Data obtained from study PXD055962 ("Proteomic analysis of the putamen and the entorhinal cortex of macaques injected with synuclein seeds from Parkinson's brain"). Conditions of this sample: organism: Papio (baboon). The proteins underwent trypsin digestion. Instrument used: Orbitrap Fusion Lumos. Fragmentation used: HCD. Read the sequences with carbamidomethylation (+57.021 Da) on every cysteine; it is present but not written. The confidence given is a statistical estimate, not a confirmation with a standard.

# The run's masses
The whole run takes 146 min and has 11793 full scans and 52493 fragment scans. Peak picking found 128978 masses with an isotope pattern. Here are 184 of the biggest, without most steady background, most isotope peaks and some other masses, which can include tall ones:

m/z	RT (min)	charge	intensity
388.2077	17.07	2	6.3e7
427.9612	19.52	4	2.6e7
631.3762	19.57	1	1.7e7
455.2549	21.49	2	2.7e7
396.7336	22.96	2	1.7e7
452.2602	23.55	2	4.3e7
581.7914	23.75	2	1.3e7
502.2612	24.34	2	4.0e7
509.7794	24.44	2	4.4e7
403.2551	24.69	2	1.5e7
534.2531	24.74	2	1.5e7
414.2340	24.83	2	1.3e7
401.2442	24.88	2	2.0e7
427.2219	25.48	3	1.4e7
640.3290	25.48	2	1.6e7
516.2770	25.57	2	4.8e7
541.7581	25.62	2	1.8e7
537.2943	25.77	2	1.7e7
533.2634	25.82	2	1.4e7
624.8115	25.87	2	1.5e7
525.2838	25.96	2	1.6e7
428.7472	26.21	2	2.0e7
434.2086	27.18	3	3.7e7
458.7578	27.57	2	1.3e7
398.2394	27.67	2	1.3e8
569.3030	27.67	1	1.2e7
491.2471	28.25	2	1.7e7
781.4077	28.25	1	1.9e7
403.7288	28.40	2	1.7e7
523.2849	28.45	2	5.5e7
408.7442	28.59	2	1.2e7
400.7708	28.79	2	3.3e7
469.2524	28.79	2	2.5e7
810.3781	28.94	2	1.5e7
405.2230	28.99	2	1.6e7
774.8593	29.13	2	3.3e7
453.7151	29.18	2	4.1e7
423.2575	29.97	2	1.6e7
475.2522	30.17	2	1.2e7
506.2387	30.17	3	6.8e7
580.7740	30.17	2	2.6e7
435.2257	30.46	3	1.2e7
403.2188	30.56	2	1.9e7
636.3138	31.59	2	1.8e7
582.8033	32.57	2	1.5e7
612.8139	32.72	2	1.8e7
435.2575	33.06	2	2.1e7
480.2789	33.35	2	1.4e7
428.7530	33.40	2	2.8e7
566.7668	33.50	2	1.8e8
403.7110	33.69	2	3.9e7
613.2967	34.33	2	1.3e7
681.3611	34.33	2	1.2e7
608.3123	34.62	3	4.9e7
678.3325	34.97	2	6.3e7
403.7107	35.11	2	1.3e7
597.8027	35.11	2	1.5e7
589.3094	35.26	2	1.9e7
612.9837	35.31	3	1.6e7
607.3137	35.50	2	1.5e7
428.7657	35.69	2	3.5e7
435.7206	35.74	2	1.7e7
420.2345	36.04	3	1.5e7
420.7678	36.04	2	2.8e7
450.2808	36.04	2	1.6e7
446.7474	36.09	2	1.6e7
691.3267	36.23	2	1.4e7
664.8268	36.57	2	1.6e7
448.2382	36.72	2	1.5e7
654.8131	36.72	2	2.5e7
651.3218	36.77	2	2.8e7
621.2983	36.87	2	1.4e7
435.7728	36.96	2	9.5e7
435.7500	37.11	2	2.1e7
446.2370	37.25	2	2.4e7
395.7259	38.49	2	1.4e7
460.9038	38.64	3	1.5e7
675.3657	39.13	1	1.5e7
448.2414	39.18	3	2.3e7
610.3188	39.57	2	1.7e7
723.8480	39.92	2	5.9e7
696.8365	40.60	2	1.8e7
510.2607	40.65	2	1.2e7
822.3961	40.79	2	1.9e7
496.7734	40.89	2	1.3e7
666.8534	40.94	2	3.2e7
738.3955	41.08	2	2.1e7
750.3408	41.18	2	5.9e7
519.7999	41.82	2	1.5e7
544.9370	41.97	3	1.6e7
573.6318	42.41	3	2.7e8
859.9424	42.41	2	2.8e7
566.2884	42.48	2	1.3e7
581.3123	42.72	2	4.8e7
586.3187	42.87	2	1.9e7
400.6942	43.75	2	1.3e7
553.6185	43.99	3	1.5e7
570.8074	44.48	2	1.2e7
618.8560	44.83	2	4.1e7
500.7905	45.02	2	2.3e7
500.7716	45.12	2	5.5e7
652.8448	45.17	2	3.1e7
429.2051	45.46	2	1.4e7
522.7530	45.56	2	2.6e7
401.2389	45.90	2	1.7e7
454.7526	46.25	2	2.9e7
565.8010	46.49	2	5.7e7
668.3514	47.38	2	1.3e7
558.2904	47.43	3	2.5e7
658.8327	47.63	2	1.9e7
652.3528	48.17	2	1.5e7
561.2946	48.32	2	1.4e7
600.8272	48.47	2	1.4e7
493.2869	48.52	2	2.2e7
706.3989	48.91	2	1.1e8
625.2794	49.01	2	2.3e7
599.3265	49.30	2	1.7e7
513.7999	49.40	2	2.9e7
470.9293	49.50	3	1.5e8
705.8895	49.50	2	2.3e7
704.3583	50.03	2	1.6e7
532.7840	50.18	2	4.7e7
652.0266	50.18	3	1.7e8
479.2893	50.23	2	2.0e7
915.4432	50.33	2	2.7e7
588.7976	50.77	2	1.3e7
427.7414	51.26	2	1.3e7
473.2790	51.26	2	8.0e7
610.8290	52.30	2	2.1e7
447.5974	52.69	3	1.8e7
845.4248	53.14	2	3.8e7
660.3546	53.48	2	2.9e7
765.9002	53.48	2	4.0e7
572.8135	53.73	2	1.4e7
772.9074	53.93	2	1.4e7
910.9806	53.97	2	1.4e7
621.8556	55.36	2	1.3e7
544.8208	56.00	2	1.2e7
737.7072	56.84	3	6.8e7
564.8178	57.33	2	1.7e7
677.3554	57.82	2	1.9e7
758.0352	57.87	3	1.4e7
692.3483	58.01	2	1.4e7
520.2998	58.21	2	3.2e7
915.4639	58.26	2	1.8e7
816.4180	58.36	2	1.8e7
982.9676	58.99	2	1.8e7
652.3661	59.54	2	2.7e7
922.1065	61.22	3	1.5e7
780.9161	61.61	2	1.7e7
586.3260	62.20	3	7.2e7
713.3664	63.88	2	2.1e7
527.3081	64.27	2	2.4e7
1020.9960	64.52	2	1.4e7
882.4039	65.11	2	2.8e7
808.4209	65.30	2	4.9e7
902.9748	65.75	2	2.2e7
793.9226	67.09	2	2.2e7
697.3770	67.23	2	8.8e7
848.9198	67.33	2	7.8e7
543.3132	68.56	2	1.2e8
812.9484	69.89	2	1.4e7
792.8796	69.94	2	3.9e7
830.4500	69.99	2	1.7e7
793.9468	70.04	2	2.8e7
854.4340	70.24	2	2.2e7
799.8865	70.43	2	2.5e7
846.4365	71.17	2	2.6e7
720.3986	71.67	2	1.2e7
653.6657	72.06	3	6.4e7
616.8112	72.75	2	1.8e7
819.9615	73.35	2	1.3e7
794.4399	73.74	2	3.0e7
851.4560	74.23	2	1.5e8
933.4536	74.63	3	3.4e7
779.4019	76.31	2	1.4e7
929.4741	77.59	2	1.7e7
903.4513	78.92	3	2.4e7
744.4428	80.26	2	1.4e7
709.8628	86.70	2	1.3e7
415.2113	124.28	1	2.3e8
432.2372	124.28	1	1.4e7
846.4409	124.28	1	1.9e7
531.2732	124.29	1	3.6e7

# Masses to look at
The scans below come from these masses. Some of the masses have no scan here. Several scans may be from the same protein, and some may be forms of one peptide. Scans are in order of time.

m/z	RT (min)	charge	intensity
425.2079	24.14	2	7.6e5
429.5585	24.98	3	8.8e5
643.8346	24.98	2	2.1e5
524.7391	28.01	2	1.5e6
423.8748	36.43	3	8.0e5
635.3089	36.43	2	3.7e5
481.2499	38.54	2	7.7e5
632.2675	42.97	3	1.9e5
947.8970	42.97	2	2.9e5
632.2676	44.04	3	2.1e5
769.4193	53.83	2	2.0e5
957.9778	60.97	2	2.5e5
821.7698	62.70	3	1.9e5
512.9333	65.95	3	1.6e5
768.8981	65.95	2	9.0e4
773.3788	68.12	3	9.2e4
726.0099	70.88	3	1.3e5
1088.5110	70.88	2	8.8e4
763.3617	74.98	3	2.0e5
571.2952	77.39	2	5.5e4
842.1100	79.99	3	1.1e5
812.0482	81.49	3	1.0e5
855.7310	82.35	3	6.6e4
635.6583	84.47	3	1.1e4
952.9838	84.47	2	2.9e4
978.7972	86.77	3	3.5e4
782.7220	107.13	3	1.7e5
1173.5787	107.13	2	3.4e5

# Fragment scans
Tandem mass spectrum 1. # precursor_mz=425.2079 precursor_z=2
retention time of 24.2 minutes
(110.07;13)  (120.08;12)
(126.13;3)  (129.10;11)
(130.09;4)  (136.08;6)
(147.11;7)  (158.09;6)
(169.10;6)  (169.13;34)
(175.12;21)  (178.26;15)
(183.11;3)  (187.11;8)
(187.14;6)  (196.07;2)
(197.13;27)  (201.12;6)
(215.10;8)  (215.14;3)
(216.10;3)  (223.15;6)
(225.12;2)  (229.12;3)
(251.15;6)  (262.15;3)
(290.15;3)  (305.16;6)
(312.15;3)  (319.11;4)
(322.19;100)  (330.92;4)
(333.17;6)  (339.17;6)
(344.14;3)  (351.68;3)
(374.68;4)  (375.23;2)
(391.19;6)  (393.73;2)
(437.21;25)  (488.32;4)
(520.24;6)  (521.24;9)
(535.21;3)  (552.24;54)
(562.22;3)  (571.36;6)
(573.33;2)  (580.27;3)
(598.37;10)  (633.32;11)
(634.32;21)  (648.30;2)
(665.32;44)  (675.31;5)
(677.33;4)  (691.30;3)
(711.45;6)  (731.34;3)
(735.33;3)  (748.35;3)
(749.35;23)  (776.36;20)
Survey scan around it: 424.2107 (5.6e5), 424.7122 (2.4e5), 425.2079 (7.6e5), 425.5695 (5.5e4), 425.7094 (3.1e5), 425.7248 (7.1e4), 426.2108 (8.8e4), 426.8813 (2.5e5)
Potential peptides: {"ATPEEFR": "95%"}
From: Immunoglobulin binding protein 1 (A0A096MT76, Papio anubis)
Annotation: 175.12 -> y1, 322.19 -> y2, 580.27 -> y4, 677.33 -> y5, 339.17 -> y5++, 158.09 -> y1-NH3, 305.16 -> y2-NH3, 120.08 -> imm F

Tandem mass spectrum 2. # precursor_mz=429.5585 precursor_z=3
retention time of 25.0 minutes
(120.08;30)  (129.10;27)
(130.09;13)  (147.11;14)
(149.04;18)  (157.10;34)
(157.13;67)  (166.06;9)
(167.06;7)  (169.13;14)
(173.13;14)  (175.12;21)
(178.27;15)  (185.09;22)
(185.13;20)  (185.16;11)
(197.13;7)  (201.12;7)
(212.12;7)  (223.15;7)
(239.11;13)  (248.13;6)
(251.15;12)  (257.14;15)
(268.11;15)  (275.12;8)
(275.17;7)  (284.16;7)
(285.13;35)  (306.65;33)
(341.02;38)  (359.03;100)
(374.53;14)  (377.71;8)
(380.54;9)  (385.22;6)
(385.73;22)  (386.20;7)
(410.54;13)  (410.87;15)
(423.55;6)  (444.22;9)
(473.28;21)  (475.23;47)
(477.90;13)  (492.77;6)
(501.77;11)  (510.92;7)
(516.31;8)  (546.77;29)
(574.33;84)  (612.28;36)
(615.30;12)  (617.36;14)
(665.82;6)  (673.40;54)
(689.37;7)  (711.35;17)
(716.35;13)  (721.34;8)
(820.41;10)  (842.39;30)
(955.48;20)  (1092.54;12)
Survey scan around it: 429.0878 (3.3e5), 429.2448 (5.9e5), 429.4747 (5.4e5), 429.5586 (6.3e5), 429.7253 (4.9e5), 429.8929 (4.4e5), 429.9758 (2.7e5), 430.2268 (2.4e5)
Potential peptides: {"FHFTHTIQQK": "90%"}
From: Neurofascin (NFASC, A0A096N2T9, Papio anubis)
Annotation: 147.11 -> y1, 275.17 -> y2, 516.31 -> y4, 617.36 -> y5, 377.71 -> y6++, 501.77 -> y8++, 380.54 -> y9+++, 285.13 -> b2, 129.10 -> y1-H2O, 130.09 -> y1-NH3, 385.22 -> y3-H2O, 386.20 -> y3-NH3, 492.77 -> y8-H2O++, 257.14 -> a2, 423.55 -> parent-H2O+++, 120.08 -> imm F
Likely interfering peptide: SPVTNIAR (2+, m/z 429.24): 175.12 -> y1, 185.09 -> b2, 284.16 -> b3, 473.28 -> y4, 574.33 -> y5, 673.40 -> y6

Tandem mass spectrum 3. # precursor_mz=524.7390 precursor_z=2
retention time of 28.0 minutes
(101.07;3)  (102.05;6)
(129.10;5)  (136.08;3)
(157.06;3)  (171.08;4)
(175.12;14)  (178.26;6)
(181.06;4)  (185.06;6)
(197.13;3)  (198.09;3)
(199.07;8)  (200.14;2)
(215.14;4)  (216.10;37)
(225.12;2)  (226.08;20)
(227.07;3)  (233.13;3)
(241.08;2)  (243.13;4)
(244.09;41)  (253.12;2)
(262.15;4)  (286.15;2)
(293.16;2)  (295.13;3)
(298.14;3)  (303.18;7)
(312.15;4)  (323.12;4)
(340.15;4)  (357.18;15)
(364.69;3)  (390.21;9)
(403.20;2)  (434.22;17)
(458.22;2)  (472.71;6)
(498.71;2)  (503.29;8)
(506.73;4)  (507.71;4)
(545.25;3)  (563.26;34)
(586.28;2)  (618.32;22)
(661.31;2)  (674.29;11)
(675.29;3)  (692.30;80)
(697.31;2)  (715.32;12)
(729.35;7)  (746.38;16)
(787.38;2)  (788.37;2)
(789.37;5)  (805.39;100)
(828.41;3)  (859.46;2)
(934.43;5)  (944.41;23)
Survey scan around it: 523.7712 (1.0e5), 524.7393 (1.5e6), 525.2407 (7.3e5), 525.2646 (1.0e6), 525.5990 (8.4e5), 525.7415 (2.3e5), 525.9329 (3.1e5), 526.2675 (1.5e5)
Potential peptides: {"NELEEMQR": "99%"}
From: Multifunctional fusion protein (SNAP25, A0A2I3MH75, Papio anubis)
Annotation: 175.12 -> y1, 303.18 -> y2, 434.22 -> y3, 563.26 -> y4, 692.30 -> y5, 805.39 -> y6, 403.20 -> y6++, 934.43 -> y7, 244.09 -> b2, 357.18 -> b3, 286.15 -> y2-NH3, 545.25 -> y4-H2O, 674.29 -> y5-H2O, 787.38 -> y6-H2O, 788.37 -> y6-NH3, 226.08 -> b2-H2O, 227.07 -> b2-NH3, 340.15 -> b3-NH3, 216.10 -> a2, 215.14 -> int EL-CO, 225.12 -> int EL-H2O, 243.13 -> int EL, 101.07 -> imm Q, 102.05 -> imm E
Likely interfering peptide: AKEEQELQDIQSR (3+, m/z 525.26): 200.14 -> b2, 262.15 -> y2, 390.21 -> y3, 458.22 -> b4, 503.29 -> y4, 586.28 -> b5, 618.32 -> y5, 715.32 -> b6, 746.38 -> y6, 828.41 -> b7, 859.46 -> y7

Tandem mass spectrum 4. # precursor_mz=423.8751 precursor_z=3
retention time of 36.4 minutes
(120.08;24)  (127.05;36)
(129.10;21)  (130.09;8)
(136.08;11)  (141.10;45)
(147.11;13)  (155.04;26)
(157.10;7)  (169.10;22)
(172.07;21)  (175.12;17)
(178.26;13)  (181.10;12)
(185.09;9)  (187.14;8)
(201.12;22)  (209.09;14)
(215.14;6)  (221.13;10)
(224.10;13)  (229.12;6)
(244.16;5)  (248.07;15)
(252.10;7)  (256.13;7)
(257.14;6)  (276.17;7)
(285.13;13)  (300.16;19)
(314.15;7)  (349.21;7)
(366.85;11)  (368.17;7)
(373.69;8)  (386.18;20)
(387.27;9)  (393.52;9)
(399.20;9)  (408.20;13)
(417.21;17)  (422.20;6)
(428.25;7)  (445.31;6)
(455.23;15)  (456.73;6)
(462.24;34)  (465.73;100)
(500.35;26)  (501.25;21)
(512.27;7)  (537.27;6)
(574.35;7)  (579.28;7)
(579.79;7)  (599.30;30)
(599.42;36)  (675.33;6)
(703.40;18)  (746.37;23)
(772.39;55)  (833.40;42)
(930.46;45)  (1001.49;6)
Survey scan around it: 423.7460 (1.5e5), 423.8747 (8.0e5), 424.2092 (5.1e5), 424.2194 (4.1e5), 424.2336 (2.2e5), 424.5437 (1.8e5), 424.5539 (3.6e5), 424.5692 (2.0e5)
Potential peptides: {"GNPAPSFHWTR": "99%"}
From: Neurofascin (NFASC, A0A096N2T9, Papio anubis)
Annotation: 175.12 -> y1, 276.17 -> y2, 462.24 -> y3, 599.30 -> y4, 300.16 -> y4++, 746.37 -> y5, 373.69 -> y5++, 833.40 -> y6, 417.21 -> y6++, 930.46 -> y7, 465.73 -> y7++, 1001.49 -> y8, 501.25 -> y8++, 366.85 -> y9+++, 172.07 -> b2, 408.20 -> y6-H2O++, 456.73 -> y7-H2O++, 155.04 -> b2-NH3, 252.10 -> b3-NH3, 141.10 -> int PA-CO, 157.10 -> int PS-CO, 169.10 -> int PA, 185.09 -> int PS, 256.13 -> int APS, 257.14 -> int FH-CO, 285.13 -> int FH, 120.08 -> imm F
Likely interfering peptide: ITFHPYYTTK (3+, m/z 424.22): 147.11 -> y1, 215.14 -> b2, 349.21 -> y3, 512.27 -> y4, 675.33 -> y5, 772.39 -> y6

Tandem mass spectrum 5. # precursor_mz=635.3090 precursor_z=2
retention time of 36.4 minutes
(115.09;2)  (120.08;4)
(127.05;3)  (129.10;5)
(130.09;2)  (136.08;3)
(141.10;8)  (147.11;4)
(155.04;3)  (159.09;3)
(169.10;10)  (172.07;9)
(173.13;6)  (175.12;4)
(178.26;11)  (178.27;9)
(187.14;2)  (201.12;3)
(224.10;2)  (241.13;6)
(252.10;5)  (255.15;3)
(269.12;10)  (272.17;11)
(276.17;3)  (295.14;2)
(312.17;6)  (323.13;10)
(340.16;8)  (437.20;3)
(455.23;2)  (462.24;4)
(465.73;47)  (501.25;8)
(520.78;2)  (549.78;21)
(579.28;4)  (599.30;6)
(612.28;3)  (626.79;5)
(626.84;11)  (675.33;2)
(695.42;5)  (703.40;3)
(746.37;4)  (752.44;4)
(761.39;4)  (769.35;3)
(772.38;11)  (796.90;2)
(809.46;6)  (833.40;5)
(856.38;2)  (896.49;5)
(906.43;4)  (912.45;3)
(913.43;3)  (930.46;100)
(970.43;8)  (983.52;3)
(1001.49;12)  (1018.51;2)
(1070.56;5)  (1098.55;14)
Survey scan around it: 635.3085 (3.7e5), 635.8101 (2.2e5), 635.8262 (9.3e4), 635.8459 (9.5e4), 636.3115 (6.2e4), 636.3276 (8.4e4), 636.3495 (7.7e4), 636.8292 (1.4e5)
Same neutral mass as scan 4, at another charge and at about the same time. Recurring here: that scan's y3, y4, y5, y6, y7, y7++, y8 and y8++.
Potential peptides: {"GNPAPSFHWTR": "99%"}
From: Neurofascin (NFASC, A0A096N2T9, Papio anubis)
Annotation: 175.12 -> y1, 276.17 -> y2, 462.24 -> y3, 599.30 -> y4, 746.37 -> y5, 833.40 -> y6, 930.46 -> y7, 465.73 -> y7++, 1001.49 -> y8, 501.25 -> y8++, 1098.55 -> y9, 549.78 -> y9++, 172.07 -> b2, 269.12 -> b3, 340.16 -> b4, 912.45 -> y7-H2O, 913.43 -> y7-NH3, 155.04 -> b2-NH3, 252.10 -> b3-NH3, 323.13 -> b4-NH3, 241.13 -> a3, 312.17 -> a4, 626.79 -> parent-NH3++, 141.10 -> int PA-CO, 169.10 -> int PA, 120.08 -> imm F, 159.09 -> imm W

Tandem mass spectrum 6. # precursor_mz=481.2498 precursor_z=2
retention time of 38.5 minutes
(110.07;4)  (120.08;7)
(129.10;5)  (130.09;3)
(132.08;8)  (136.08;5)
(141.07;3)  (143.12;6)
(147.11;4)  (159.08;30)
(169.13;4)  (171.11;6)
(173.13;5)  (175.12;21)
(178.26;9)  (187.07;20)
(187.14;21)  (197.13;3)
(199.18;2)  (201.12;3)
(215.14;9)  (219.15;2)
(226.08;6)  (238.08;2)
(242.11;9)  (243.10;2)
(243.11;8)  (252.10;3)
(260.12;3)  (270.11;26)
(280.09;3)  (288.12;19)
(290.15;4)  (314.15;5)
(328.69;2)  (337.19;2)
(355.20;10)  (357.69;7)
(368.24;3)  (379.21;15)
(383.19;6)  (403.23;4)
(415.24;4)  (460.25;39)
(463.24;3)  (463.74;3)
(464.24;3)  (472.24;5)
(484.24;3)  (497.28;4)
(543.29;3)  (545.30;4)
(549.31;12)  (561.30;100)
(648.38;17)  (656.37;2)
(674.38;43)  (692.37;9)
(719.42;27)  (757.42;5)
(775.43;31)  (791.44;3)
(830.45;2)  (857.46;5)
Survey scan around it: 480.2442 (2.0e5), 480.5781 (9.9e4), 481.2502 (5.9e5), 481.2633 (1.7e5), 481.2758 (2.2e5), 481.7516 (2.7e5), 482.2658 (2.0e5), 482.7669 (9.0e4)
Potential peptides: {"DATLTGLDR": "99%"}
From: Trifunctional enzyme subunit alpha, mitochondrial (HADHA, A0A096NSI3, Papio anubis)
Annotation: 175.12 -> y1, 290.15 -> y2, 403.23 -> y3, 460.25 -> y4, 561.30 -> y5, 674.38 -> y6, 775.43 -> y7, 187.07 -> b2, 288.12 -> b3, 543.29 -> y5-H2O, 656.37 -> y6-H2O, 328.69 -> y6-H2O++, 757.42 -> y7-H2O, 379.21 -> y7-H2O++, 270.11 -> b3-H2O, 383.19 -> b4-H2O, 484.24 -> b5-H2O, 159.08 -> a2, 260.12 -> a3, 472.24 -> parent-H2O++, 143.12 -> int GL-CO, 171.11 -> int GL, 187.14 -> int TL-CO, 197.13 -> int TL-H2O, 215.14 -> int TL

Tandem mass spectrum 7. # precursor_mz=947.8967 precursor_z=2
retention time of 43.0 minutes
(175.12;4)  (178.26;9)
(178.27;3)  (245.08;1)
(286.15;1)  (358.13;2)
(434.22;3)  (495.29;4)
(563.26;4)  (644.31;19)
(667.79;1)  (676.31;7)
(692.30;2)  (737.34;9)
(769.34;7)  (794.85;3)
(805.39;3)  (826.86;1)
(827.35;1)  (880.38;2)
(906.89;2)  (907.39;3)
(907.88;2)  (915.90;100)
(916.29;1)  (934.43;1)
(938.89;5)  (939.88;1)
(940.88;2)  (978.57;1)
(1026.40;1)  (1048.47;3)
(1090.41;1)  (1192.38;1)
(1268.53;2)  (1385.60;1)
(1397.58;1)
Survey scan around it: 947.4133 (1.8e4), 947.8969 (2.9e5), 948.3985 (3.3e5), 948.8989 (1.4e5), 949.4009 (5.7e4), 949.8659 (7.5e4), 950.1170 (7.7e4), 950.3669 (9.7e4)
Against scan 3, the neutral mass is about 846.32 Da heavier. Recurring here: that scan's y1, y3, y4, y5, y6 and y7. Shifted by that mass: that scan's b2 to 1090.41 (b9 here).
Potential peptides: {"[Acetyl]-AEDADM[Oxidation]RNELEEMQR": "99%"}
From: Multifunctional fusion protein (SNAP25, A0A2I3MH75, Papio anubis)
Annotation: 175.12 -> y1, 434.22 -> y3, 563.26 -> y4, 692.30 -> y5, 805.39 -> y6, 934.43 -> y7, 1048.47 -> y8, 676.31 -> y10++, 769.34 -> y12++, 826.86 -> y13++, 358.13 -> b3, 1090.41 -> b9, 286.15 -> y2-NH3, 644.31 -> y10-CH4SO++, 667.79 -> y10-NH3++, 737.34 -> y12-CH4SO++, 794.85 -> y13-CH4SO++, 1268.53 -> b11-CH4SO, 1397.58 -> b12-CH4SO, 915.90 -> parent-CH4SO++, 938.89 -> parent-H2O++

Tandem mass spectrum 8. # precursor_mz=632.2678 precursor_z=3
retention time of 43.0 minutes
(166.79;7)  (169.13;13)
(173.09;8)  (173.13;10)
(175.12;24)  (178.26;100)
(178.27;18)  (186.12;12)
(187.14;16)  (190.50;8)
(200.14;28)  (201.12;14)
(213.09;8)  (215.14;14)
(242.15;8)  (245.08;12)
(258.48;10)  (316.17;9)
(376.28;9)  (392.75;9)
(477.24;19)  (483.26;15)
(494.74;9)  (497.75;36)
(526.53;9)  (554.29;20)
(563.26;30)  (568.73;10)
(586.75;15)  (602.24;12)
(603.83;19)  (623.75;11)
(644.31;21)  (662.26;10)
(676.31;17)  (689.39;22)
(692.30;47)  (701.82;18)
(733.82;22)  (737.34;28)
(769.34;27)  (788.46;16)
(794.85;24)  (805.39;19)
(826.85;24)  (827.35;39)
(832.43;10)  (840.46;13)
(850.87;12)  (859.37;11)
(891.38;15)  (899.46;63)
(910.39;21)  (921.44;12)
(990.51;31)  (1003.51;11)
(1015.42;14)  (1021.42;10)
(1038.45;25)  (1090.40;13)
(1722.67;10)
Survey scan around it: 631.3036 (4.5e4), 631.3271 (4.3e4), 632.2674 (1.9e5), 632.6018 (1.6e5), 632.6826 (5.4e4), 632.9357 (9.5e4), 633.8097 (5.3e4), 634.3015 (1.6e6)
The same neutral mass as scan 7, in a different charge state and at about the same time. The peaks in common include that scan's b9, y1, y4, y5, y6, y10++, y12++ and y13++.
Potential peptides: {"[Acetyl]-AEDADM[Oxidation]RNELEEMQR": "99%"}
From: Multifunctional fusion protein (SNAP25, A0A2I3MH75, Papio anubis)
Annotation: 175.12 -> y1, 563.26 -> y4, 692.30 -> y5, 805.39 -> y6, 676.31 -> y10++, 733.82 -> y11++, 769.34 -> y12++, 826.85 -> y13++, 891.38 -> y14++, 1090.40 -> b9, 644.31 -> y10-CH4SO++, 701.82 -> y11-CH4SO++, 737.34 -> y12-CH4SO++, 794.85 -> y13-CH4SO++, 859.37 -> y14-CH4SO++, 827.35 -> y13++ isotope

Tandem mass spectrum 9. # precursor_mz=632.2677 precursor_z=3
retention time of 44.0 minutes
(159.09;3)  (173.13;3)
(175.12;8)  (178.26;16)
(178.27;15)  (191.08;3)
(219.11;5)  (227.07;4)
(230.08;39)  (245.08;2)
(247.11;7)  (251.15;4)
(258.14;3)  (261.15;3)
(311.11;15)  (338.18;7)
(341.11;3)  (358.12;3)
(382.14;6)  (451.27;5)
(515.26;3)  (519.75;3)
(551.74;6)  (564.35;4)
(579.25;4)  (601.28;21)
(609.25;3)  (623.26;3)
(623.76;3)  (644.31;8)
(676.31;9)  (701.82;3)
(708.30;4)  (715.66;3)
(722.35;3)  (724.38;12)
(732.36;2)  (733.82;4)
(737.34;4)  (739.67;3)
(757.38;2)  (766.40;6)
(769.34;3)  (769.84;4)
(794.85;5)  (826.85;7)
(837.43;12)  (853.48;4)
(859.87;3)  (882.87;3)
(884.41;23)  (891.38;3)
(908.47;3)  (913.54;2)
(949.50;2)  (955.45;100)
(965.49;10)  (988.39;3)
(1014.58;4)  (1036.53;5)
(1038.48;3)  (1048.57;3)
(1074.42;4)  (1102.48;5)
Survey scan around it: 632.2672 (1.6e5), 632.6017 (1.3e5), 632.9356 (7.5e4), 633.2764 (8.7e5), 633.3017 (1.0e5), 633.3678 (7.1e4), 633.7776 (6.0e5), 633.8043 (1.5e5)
Same precursor as scan 8. A modification may sit on another residue here, which would move the fragments between the two sites. Recurring here: that scan's y1, y10++, y11++, y12++, y13++ and y14++.
Potential peptides: {"[Acetyl]-AEDADMRNELEEM[Oxidation]QR": "90%"}
From: Multifunctional fusion protein (SNAP25, A0A2I3MH75, Papio anubis)
Annotation: 175.12 -> y1, 579.25 -> y4, 708.30 -> y5, 676.31 -> y10++, 733.82 -> y11++, 769.34 -> y12++, 826.85 -> y13++, 891.38 -> y14++, 358.12 -> b3, 1074.42 -> b9, 515.26 -> y4-CH4SO, 757.38 -> y6-CH4SO, 644.31 -> y10-CH4SO++, 701.82 -> y11-CH4SO++, 737.34 -> y12-CH4SO++, 794.85 -> y13-CH4SO++, 882.87 -> y14-NH3++, 769.84 -> y12++ isotope

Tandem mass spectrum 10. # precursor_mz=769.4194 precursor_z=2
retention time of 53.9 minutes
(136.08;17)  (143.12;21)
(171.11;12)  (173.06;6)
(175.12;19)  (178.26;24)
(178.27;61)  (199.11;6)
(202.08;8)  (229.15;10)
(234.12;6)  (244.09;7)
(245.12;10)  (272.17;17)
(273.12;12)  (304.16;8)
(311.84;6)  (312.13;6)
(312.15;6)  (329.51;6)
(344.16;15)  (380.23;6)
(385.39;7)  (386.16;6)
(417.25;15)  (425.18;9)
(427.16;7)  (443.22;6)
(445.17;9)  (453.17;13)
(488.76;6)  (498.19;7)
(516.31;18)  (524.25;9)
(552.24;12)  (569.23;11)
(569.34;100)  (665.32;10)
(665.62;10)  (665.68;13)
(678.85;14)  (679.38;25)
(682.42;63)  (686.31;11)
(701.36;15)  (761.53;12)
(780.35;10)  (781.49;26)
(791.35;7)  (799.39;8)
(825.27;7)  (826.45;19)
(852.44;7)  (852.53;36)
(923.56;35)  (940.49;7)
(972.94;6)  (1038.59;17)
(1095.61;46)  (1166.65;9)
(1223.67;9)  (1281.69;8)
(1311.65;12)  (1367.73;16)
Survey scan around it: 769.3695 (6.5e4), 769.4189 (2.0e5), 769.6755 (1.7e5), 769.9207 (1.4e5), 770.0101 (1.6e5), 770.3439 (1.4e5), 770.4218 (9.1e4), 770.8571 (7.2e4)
Potential peptides: {"AVSGGAGDAAVLPSLPR": "99%"}
From: Regulator of microtubule dynamics protein 3 (A0A096NTI1, Papio anubis)
Annotation: 175.12 -> y1, 272.17 -> y2, 569.34 -> y5, 682.42 -> y6, 781.49 -> y7, 852.53 -> y8, 923.56 -> y9, 1038.59 -> y10, 1095.61 -> y11, 1166.65 -> y12, 1223.67 -> y13, 1367.73 -> y15, 171.11 -> b2, 443.22 -> b6, 686.31 -> b9, 143.12 -> a2, 173.06 -> int GD, 202.08 -> int SGG, 244.09 -> int AGD, 273.12 -> int SGGA
Likely interfering peptide: ADEHVIDQGDDGDNFYVIER (3+, m/z 769.68): 304.16 -> y2, 417.25 -> y3, 453.17 -> b4, 516.31 -> y4, 552.24 -> b5, 665.32 -> b6, 679.38 -> y5, 780.35 -> b7, 826.45 -> y6, 940.49 -> y7

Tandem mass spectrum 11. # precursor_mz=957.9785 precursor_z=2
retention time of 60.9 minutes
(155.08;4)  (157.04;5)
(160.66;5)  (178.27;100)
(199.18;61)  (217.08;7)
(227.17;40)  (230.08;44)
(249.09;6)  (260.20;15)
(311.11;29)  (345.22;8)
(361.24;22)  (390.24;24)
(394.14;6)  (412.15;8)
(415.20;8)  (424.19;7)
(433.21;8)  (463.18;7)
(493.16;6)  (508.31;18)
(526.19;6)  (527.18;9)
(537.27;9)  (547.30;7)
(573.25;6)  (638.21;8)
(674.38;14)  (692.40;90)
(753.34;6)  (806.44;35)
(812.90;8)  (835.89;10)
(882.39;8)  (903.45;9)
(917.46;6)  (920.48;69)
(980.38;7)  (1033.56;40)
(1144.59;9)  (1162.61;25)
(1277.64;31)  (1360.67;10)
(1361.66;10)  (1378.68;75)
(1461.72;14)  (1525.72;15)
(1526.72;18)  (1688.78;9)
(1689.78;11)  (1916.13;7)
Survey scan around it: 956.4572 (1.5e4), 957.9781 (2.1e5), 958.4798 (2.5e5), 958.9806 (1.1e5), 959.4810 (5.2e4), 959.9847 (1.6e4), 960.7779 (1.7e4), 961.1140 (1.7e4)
Potential peptides: {"ILYM[Oxidation]TDEINNPSFTIK": "99%"}
From: Cytochrome c oxidase subunit 2 (MT-CO2, P68297, Papio anubis)
Annotation: 260.20 -> y2, 361.24 -> y3, 508.31 -> y4, 692.40 -> y6, 806.44 -> y7, 920.48 -> y8, 1033.56 -> y9, 1162.61 -> y10, 1277.64 -> y11, 1378.68 -> y12, 1525.72 -> y13, 1688.78 -> y14, 227.17 -> b2, 390.24 -> b3, 537.27 -> b4, 753.34 -> b6, 882.39 -> b7, 674.38 -> y6-H2O, 903.45 -> y8-NH3, 1144.59 -> y10-H2O, 1360.67 -> y12-H2O, 1361.66 -> y12-NH3, 1461.72 -> y13-CH4SO, 835.89 -> y14-H2O++, 199.18 -> a2, 217.08 -> int TD, 249.09 -> int M[Oxidation]T, 311.11 -> int YM[Oxidation], 394.14 -> int YM[Oxidation]T-H2O, 412.15 -> int YM[Oxidation]T, 424.19 -> int LYM[Oxidation], 433.21 -> int PSFT, 493.16 -> int M[Oxidation]TDE, 527.18 -> int YM[Oxidation]TD, 1526.72 -> y13 isotope, 1689.78 -> y14 isotope

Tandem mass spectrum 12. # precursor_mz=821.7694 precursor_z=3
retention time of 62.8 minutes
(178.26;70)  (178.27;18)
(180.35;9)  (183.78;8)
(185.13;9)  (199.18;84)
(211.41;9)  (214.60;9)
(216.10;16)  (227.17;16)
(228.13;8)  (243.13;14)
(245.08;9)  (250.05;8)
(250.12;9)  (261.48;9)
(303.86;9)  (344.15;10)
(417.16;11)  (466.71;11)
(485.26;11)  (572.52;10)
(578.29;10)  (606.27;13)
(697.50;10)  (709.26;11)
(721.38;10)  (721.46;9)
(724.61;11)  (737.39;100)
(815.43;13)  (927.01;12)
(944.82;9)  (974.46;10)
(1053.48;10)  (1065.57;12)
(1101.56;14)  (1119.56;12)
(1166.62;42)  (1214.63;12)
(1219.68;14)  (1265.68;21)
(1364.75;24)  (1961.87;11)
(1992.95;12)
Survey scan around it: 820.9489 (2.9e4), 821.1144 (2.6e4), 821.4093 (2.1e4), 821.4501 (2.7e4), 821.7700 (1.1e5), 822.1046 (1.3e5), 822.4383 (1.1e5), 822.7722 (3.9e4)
Potential peptides: {"LIEESAIDEVVVTNTIPHEVQK": "90%"}
From: Phosphoribosyl pyrophosphate synthase-associated protein 2 (PRPSAP2, A0A096P338, Papio anubis)
Annotation: 737.39 -> y6, 1065.57 -> y9, 1166.62 -> y10, 1265.68 -> y11, 1364.75 -> y12, 227.17 -> b2, 485.26 -> b4, 199.18 -> a2, 185.13 -> int AI, 216.10 -> int TN, 228.13 -> int VQ, 243.13 -> int IE, 245.08 -> int DE, 344.15 -> int DEV, 417.16 -> int EESA

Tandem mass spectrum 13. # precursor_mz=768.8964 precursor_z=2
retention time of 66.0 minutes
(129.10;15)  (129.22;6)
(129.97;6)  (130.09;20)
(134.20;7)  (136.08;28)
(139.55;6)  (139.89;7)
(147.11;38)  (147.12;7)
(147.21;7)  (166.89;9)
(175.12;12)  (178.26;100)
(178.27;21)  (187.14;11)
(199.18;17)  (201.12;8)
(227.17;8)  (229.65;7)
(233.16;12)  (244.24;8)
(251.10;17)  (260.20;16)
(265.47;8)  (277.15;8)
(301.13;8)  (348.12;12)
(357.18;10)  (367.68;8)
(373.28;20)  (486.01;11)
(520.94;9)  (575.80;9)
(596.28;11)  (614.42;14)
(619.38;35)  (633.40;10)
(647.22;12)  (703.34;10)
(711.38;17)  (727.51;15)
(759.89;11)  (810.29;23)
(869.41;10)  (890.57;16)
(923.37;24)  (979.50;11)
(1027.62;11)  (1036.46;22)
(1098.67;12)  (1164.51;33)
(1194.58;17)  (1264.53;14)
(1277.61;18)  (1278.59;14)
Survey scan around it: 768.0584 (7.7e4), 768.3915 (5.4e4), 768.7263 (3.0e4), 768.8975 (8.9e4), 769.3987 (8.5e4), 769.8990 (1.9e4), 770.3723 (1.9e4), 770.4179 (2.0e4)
Potential peptides: {"DYCAHYLIQLLK": "99%"}
From: NADH dehydrogenase [ubiquinone] 1 beta subcomplex subunit 7 (NDUFB7, A0A0A0MU83, Papio anubis)
Annotation: 147.11 -> y1, 260.20 -> y2, 373.28 -> y3, 614.42 -> y5, 727.51 -> y6, 890.57 -> y7, 1027.62 -> y8, 1098.67 -> y9, 711.38 -> y11++, 647.22 -> b5, 810.29 -> b6, 923.37 -> b7, 1036.46 -> b8, 1164.51 -> b9, 1277.61 -> b10, 129.10 -> y1-H2O, 130.09 -> y1-NH3, 251.10 -> a2, 759.89 -> parent-H2O++, 199.18 -> int LI-CO, 227.17 -> int LI, 277.15 -> int YL, 301.13 -> int HY, 136.08 -> imm Y

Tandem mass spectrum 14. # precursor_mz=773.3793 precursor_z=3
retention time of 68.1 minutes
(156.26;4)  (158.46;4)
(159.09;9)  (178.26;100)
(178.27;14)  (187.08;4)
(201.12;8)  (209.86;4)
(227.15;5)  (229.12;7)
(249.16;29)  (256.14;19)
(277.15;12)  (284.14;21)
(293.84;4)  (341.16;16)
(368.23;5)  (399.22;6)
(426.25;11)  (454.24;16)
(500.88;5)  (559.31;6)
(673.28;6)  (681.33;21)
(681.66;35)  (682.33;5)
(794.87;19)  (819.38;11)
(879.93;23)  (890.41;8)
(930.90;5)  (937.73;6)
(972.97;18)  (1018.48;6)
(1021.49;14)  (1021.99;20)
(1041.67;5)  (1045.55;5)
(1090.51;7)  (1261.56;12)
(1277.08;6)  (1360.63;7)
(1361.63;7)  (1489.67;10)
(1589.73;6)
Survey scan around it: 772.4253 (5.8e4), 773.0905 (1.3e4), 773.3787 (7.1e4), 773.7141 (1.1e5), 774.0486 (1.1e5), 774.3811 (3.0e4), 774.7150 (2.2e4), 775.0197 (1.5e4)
Potential peptides: no confident match

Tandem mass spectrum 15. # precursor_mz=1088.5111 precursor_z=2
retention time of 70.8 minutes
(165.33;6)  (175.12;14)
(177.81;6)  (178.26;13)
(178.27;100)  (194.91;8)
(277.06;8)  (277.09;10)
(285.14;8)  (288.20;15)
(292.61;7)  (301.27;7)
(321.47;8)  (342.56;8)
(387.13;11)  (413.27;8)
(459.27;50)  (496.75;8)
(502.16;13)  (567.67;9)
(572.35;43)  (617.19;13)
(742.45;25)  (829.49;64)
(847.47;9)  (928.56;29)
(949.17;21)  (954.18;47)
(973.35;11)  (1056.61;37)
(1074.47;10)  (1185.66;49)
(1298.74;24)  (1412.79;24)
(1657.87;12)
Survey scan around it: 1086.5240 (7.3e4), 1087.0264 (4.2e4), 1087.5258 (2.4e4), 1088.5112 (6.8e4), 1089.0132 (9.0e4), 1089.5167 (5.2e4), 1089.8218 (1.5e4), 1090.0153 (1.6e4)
Potential peptides: {"ENEM[Oxidation]DENLEQVSGIIGNLR": "99%"}
From: Multifunctional fusion protein (SNAP25, A0A2I3MH75, Papio anubis)
Annotation: 175.12 -> y1, 288.20 -> y2, 459.27 -> y4, 572.35 -> y5, 742.45 -> y7, 829.49 -> y8, 928.56 -> y9, 1056.61 -> y10, 1185.66 -> y11, 1298.74 -> y12, 1412.79 -> y13, 502.16 -> b4-H2O, 617.19 -> b5-H2O, 973.35 -> b8-H2O, 277.09 -> int EM[Oxidation]

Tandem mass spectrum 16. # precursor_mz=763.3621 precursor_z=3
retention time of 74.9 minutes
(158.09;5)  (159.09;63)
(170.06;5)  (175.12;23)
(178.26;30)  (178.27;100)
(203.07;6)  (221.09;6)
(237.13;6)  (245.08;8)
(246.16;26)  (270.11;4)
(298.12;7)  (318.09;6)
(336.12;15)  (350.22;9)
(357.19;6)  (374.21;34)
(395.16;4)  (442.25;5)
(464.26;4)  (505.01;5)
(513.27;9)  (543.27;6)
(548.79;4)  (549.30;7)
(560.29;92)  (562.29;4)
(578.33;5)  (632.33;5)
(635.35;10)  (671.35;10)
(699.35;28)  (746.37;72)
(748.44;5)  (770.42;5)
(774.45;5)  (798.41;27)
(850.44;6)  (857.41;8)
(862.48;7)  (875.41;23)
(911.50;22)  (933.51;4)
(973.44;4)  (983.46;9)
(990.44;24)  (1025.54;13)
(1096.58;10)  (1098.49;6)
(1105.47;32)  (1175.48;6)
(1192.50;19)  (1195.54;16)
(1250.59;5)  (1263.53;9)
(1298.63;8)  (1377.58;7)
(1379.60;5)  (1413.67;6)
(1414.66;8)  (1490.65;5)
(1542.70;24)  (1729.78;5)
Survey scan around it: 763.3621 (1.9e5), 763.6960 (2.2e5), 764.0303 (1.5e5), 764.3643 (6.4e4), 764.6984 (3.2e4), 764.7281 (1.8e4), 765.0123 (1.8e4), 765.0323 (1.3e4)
Potential peptides: {"YGDILHVINASDDEWWQAR": "99%"}
From: Discs large MAGUK scaffold protein 2 (DLG2, A0A2I3LPJ3, Papio anubis)
Annotation: 175.12 -> y1, 246.16 -> y2, 374.21 -> y3, 560.29 -> y4, 746.37 -> y5, 875.41 -> y6, 990.44 -> y7, 1105.47 -> y8, 1192.50 -> y9, 1263.53 -> y10, 1377.58 -> y11, 1490.65 -> y12, 221.09 -> b2, 336.12 -> b3, 562.29 -> b5, 699.35 -> b6, 798.41 -> b7, 911.50 -> b8, 1025.54 -> b9, 513.27 -> b9++, 1096.58 -> b10, 548.79 -> b10++, 1298.63 -> b12, 1413.67 -> b13, 1542.70 -> b14, 158.09 -> y1-NH3, 357.19 -> y3-NH3, 543.27 -> y4-NH3, 857.41 -> y6-H2O, 1175.48 -> y9-NH3, 671.35 -> a6, 203.07 -> int SD, 237.13 -> int HV, 245.08 -> int DE, 318.09 -> int SDD, 350.22 -> int LHV, 464.26 -> int HVIN, 159.09 -> imm W, 1414.66 -> b13 isotope

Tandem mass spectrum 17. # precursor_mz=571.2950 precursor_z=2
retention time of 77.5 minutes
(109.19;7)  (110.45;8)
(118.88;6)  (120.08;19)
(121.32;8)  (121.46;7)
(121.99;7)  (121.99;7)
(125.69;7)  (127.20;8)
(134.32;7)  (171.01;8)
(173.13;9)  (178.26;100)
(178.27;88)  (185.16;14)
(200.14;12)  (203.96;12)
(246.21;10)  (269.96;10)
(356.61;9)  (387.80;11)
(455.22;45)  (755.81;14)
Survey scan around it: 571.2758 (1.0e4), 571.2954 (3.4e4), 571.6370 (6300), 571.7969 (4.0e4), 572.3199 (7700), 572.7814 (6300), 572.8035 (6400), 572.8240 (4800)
Potential peptides: {"[Gln->pyro-Glu]-QKSQDSLPQK": "60%", "none of these": "40%"}
From: Alpha-mannosidase (MAN2A1, A0A096N4V0, Papio anubis), if the peptide is right
Annotation: 455.22 -> b4

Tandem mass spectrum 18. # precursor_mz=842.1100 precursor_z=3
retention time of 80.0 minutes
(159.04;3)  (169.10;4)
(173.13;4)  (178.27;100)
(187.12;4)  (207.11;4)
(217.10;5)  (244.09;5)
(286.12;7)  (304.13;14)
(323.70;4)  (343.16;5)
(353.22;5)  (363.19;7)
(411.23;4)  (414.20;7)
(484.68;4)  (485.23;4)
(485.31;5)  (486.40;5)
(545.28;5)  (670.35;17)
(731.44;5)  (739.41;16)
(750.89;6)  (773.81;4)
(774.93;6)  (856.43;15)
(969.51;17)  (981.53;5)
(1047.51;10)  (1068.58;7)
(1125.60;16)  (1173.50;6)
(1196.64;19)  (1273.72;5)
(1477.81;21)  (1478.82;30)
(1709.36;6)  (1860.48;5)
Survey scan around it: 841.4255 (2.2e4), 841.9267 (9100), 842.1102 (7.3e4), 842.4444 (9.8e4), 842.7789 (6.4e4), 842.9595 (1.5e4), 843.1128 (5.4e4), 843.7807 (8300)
Potential peptides: {"FSSLQDVQAAPALAGVLWGHLSEK": "90%"}
From: Serine/threonine-protein kinase 32C (STK32C, A0A096NSV8, Papio anubis)
Annotation: 363.19 -> y3, 670.35 -> y6, 856.43 -> y7, 969.51 -> y8, 1068.58 -> y9, 1125.60 -> y10, 1196.64 -> y11, 1477.81 -> y14, 739.41 -> y14++, 774.93 -> y15++, 981.53 -> y19++, 1047.51 -> b10, 217.10 -> b2-H2O, 304.13 -> b3-H2O, 545.28 -> b5-H2O, 207.11 -> a2, 169.10 -> int AP, 244.09 -> int QD, 343.16 -> int QDV, 353.22 -> int APAL, 414.20 -> int DVQA, 1478.82 -> y14 isotope

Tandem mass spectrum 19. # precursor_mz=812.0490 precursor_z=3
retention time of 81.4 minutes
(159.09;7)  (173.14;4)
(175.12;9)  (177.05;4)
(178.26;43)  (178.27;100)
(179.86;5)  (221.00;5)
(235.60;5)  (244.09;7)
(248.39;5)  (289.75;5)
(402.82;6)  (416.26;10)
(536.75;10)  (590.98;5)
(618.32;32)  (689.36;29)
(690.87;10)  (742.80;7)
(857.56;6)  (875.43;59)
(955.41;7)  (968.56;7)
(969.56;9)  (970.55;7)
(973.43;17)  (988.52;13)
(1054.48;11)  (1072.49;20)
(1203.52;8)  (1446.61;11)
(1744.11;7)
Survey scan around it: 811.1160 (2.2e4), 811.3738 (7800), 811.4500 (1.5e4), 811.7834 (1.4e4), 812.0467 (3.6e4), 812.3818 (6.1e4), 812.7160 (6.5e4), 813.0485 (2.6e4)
Potential peptides: {"ELHSEFTEVMNEIWASDQIR": "90%"}
From: Trifunctional enzyme subunit alpha, mitochondrial (HADHA, A0A096NSI3, Papio anubis)
Annotation: 175.12 -> y1, 416.26 -> y3, 618.32 -> y5, 689.36 -> y6, 875.43 -> y7, 988.52 -> y8, 973.43 -> b8, 1072.49 -> b9, 536.75 -> b9++, 1203.52 -> b10, 1446.61 -> b12, 955.41 -> b8-H2O, 1054.48 -> b9-H2O, 244.09 -> int NE, 159.09 -> imm W

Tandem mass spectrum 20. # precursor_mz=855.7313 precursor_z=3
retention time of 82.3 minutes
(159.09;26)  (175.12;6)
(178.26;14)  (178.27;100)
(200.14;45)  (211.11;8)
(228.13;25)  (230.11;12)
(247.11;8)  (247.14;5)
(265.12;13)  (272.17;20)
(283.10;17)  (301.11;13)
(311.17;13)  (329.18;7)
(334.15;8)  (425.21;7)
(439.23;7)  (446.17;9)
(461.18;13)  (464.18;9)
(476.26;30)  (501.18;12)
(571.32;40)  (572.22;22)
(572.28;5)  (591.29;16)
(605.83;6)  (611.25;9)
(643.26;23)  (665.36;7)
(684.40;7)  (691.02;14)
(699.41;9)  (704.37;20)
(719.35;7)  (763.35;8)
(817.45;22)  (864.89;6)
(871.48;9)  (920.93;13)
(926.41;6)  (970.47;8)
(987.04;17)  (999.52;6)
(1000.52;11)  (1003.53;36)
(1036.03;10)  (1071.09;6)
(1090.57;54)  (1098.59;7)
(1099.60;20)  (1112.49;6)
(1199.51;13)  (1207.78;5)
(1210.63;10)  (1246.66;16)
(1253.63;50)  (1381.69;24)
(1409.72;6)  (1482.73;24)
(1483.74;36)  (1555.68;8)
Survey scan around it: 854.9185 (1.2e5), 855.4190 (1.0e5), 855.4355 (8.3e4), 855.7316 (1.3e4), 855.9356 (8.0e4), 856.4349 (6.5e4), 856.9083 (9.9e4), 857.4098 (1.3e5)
Potential peptides: {"EYWFVLTAENLSWYKDDEEK": "90%"}
From: Dynamin-1 (DNM1, A0A096P0L7, Papio anubis)
Annotation: 763.35 -> y6, 926.41 -> y7, 1112.49 -> y8, 1199.51 -> y9, 1555.68 -> y12, 920.93 -> y15++, 970.47 -> y16++, 461.18 -> b3-H2O, 265.12 -> a2, 159.09 -> imm W

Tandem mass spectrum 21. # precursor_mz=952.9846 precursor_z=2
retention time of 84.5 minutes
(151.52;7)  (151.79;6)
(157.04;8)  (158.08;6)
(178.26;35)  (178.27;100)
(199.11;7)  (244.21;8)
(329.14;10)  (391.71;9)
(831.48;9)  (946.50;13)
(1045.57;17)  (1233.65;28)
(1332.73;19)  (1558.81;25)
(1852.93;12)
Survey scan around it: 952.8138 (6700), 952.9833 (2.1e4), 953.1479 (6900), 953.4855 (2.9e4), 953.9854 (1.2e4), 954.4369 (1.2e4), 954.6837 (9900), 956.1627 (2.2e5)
Potential peptides: {"TGSTPEVSTVDAMLDLIR": "90%"}
From: Amino acid transporter (SLC1A1, A0A096P1M8, Papio anubis)
Annotation: 831.48 -> y7, 946.50 -> y8, 1045.57 -> y9, 1233.65 -> y11, 1332.73 -> y12, 1558.81 -> y14, 329.14 -> b4-H2O

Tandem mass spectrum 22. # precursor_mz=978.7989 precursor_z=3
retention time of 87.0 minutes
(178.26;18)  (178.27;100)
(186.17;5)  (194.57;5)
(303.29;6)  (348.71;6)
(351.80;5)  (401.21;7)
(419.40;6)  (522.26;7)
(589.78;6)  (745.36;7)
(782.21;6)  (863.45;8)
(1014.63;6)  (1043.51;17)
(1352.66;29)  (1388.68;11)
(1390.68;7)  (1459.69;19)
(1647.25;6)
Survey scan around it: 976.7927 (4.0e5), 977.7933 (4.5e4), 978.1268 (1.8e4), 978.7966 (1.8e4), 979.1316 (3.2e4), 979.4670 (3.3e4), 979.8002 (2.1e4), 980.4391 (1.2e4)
Potential peptides: {"YLGDTSVEPDPLQMPTFPPDYGLPER": "60%", "none of these": "40%"}
From: NADH dehydrogenase [ubiquinone] 1 beta subcomplex subunit 7 (NDUFB7, A0A0A0MU83, Papio anubis), if the peptide is right
Annotation: 401.21 -> y3, 1043.51 -> y9, 522.26 -> y9++, 1388.68 -> y12

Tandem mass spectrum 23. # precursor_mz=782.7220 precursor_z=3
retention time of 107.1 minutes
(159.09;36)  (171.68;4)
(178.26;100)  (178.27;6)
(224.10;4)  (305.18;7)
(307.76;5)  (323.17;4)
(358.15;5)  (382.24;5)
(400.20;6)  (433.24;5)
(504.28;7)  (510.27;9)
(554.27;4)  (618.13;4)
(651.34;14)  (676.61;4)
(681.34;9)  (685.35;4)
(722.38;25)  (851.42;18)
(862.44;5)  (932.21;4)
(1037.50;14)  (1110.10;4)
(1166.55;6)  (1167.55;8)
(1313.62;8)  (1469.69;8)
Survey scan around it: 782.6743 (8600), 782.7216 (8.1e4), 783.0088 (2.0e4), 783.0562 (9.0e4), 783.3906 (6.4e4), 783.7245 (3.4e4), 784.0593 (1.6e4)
Potential peptides: {"[Gln->pyro-Glu]-QIVWNGPVGVFEWEAFAQGTK": "99%"}
From: Phosphoglycerate kinase (A0A2I3MH89, Papio anubis)
Annotation: 305.18 -> y3, 433.24 -> y4, 504.28 -> y5, 651.34 -> y6, 722.38 -> y7, 851.42 -> y8, 1037.50 -> y9, 1166.55 -> y10, 1313.62 -> y11, 510.27 -> b4, 681.34 -> b6, 358.15 -> int WNG, 400.20 -> int VWN, 159.09 -> imm W, 1167.55 -> y10 isotope

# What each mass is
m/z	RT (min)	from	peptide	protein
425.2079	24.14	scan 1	ATPEEFR	Immunoglobulin binding protein 1 (A0A096MT76)
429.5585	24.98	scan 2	FHFTHTIQQK	NFASC
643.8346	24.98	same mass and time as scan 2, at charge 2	FHFTHTIQQK	NFASC
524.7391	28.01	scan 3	NELEEMQR	SNAP25
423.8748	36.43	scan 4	GNPAPSFHWTR	NFASC
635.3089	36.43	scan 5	GNPAPSFHWTR	NFASC
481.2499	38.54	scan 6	DATLTGLDR	HADHA
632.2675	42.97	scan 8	[Acetyl]-AEDADM[Oxidation]RNELEEMQR	SNAP25
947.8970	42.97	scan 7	[Acetyl]-AEDADM[Oxidation]RNELEEMQR	SNAP25
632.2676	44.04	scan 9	[Acetyl]-AEDADMRNELEEM[Oxidation]QR	SNAP25
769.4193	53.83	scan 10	AVSGGAGDAAVLPSLPR	Regulator of microtubule dynamics protein 3 (A0A096NTI1)
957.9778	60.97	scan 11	ILYM[Oxidation]TDEINNPSFTIK	MT-CO2
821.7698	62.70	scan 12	LIEESAIDEVVVTNTIPHEVQK	PRPSAP2
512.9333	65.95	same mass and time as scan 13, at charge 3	DYCAHYLIQLLK	NDUFB7
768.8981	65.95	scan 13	DYCAHYLIQLLK	NDUFB7
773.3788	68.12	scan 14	not assigned	-
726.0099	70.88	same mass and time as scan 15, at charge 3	ENEM[Oxidation]DENLEQVSGIIGNLR	SNAP25
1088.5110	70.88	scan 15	ENEM[Oxidation]DENLEQVSGIIGNLR	SNAP25
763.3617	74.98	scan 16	YGDILHVINASDDEWWQAR	DLG2
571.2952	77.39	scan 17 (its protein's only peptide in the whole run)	[Gln->pyro-Glu]-QKSQDSLPQK (uncertain)	MAN2A1, if the peptide is right (rests on one peptide)
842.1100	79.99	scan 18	FSSLQDVQAAPALAGVLWGHLSEK	STK32C
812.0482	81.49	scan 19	ELHSEFTEVMNEIWASDQIR	HADHA
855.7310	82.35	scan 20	EYWFVLTAENLSWYKDDEEK	DNM1
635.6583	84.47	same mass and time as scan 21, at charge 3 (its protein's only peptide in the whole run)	TGSTPEVSTVDAMLDLIR	SLC1A1 (rests on one peptide)
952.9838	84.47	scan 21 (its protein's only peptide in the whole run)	TGSTPEVSTVDAMLDLIR	SLC1A1 (rests on one peptide)
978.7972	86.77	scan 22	YLGDTSVEPDPLQMPTFPPDYGLPER (uncertain)	NDUFB7, if the peptide is right
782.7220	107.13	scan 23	[Gln->pyro-Glu]-QIVWNGPVGVFEWEAFAQGTK	Phosphoglycerate kinase (A0A2I3MH89)
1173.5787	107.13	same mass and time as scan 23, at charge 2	[Gln->pyro-Glu]-QIVWNGPVGVFEWEAFAQGTK	Phosphoglycerate kinase (A0A2I3MH89)

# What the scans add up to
- Scans 2, 4 and 5: 2 peptides of Neurofascin (NFASC, A0A096N2T9, Papio anubis). These scans cover residues 169-179 and 319-328 of its 1357 residues.
- Scans 3, 7, 8, 9 and 15: 3 peptides of Multifunctional fusion protein (SNAP25, A0A2I3MH75, Papio anubis). These scans cover residues 2-16 and 143-161 of its 206 residues.
- Scans 6 and 19: 2 peptides of Trifunctional enzyme subunit alpha, mitochondrial (HADHA, A0A096NSI3, Papio anubis). These scans cover residues 67-86 and 391-399 of its 763 residues.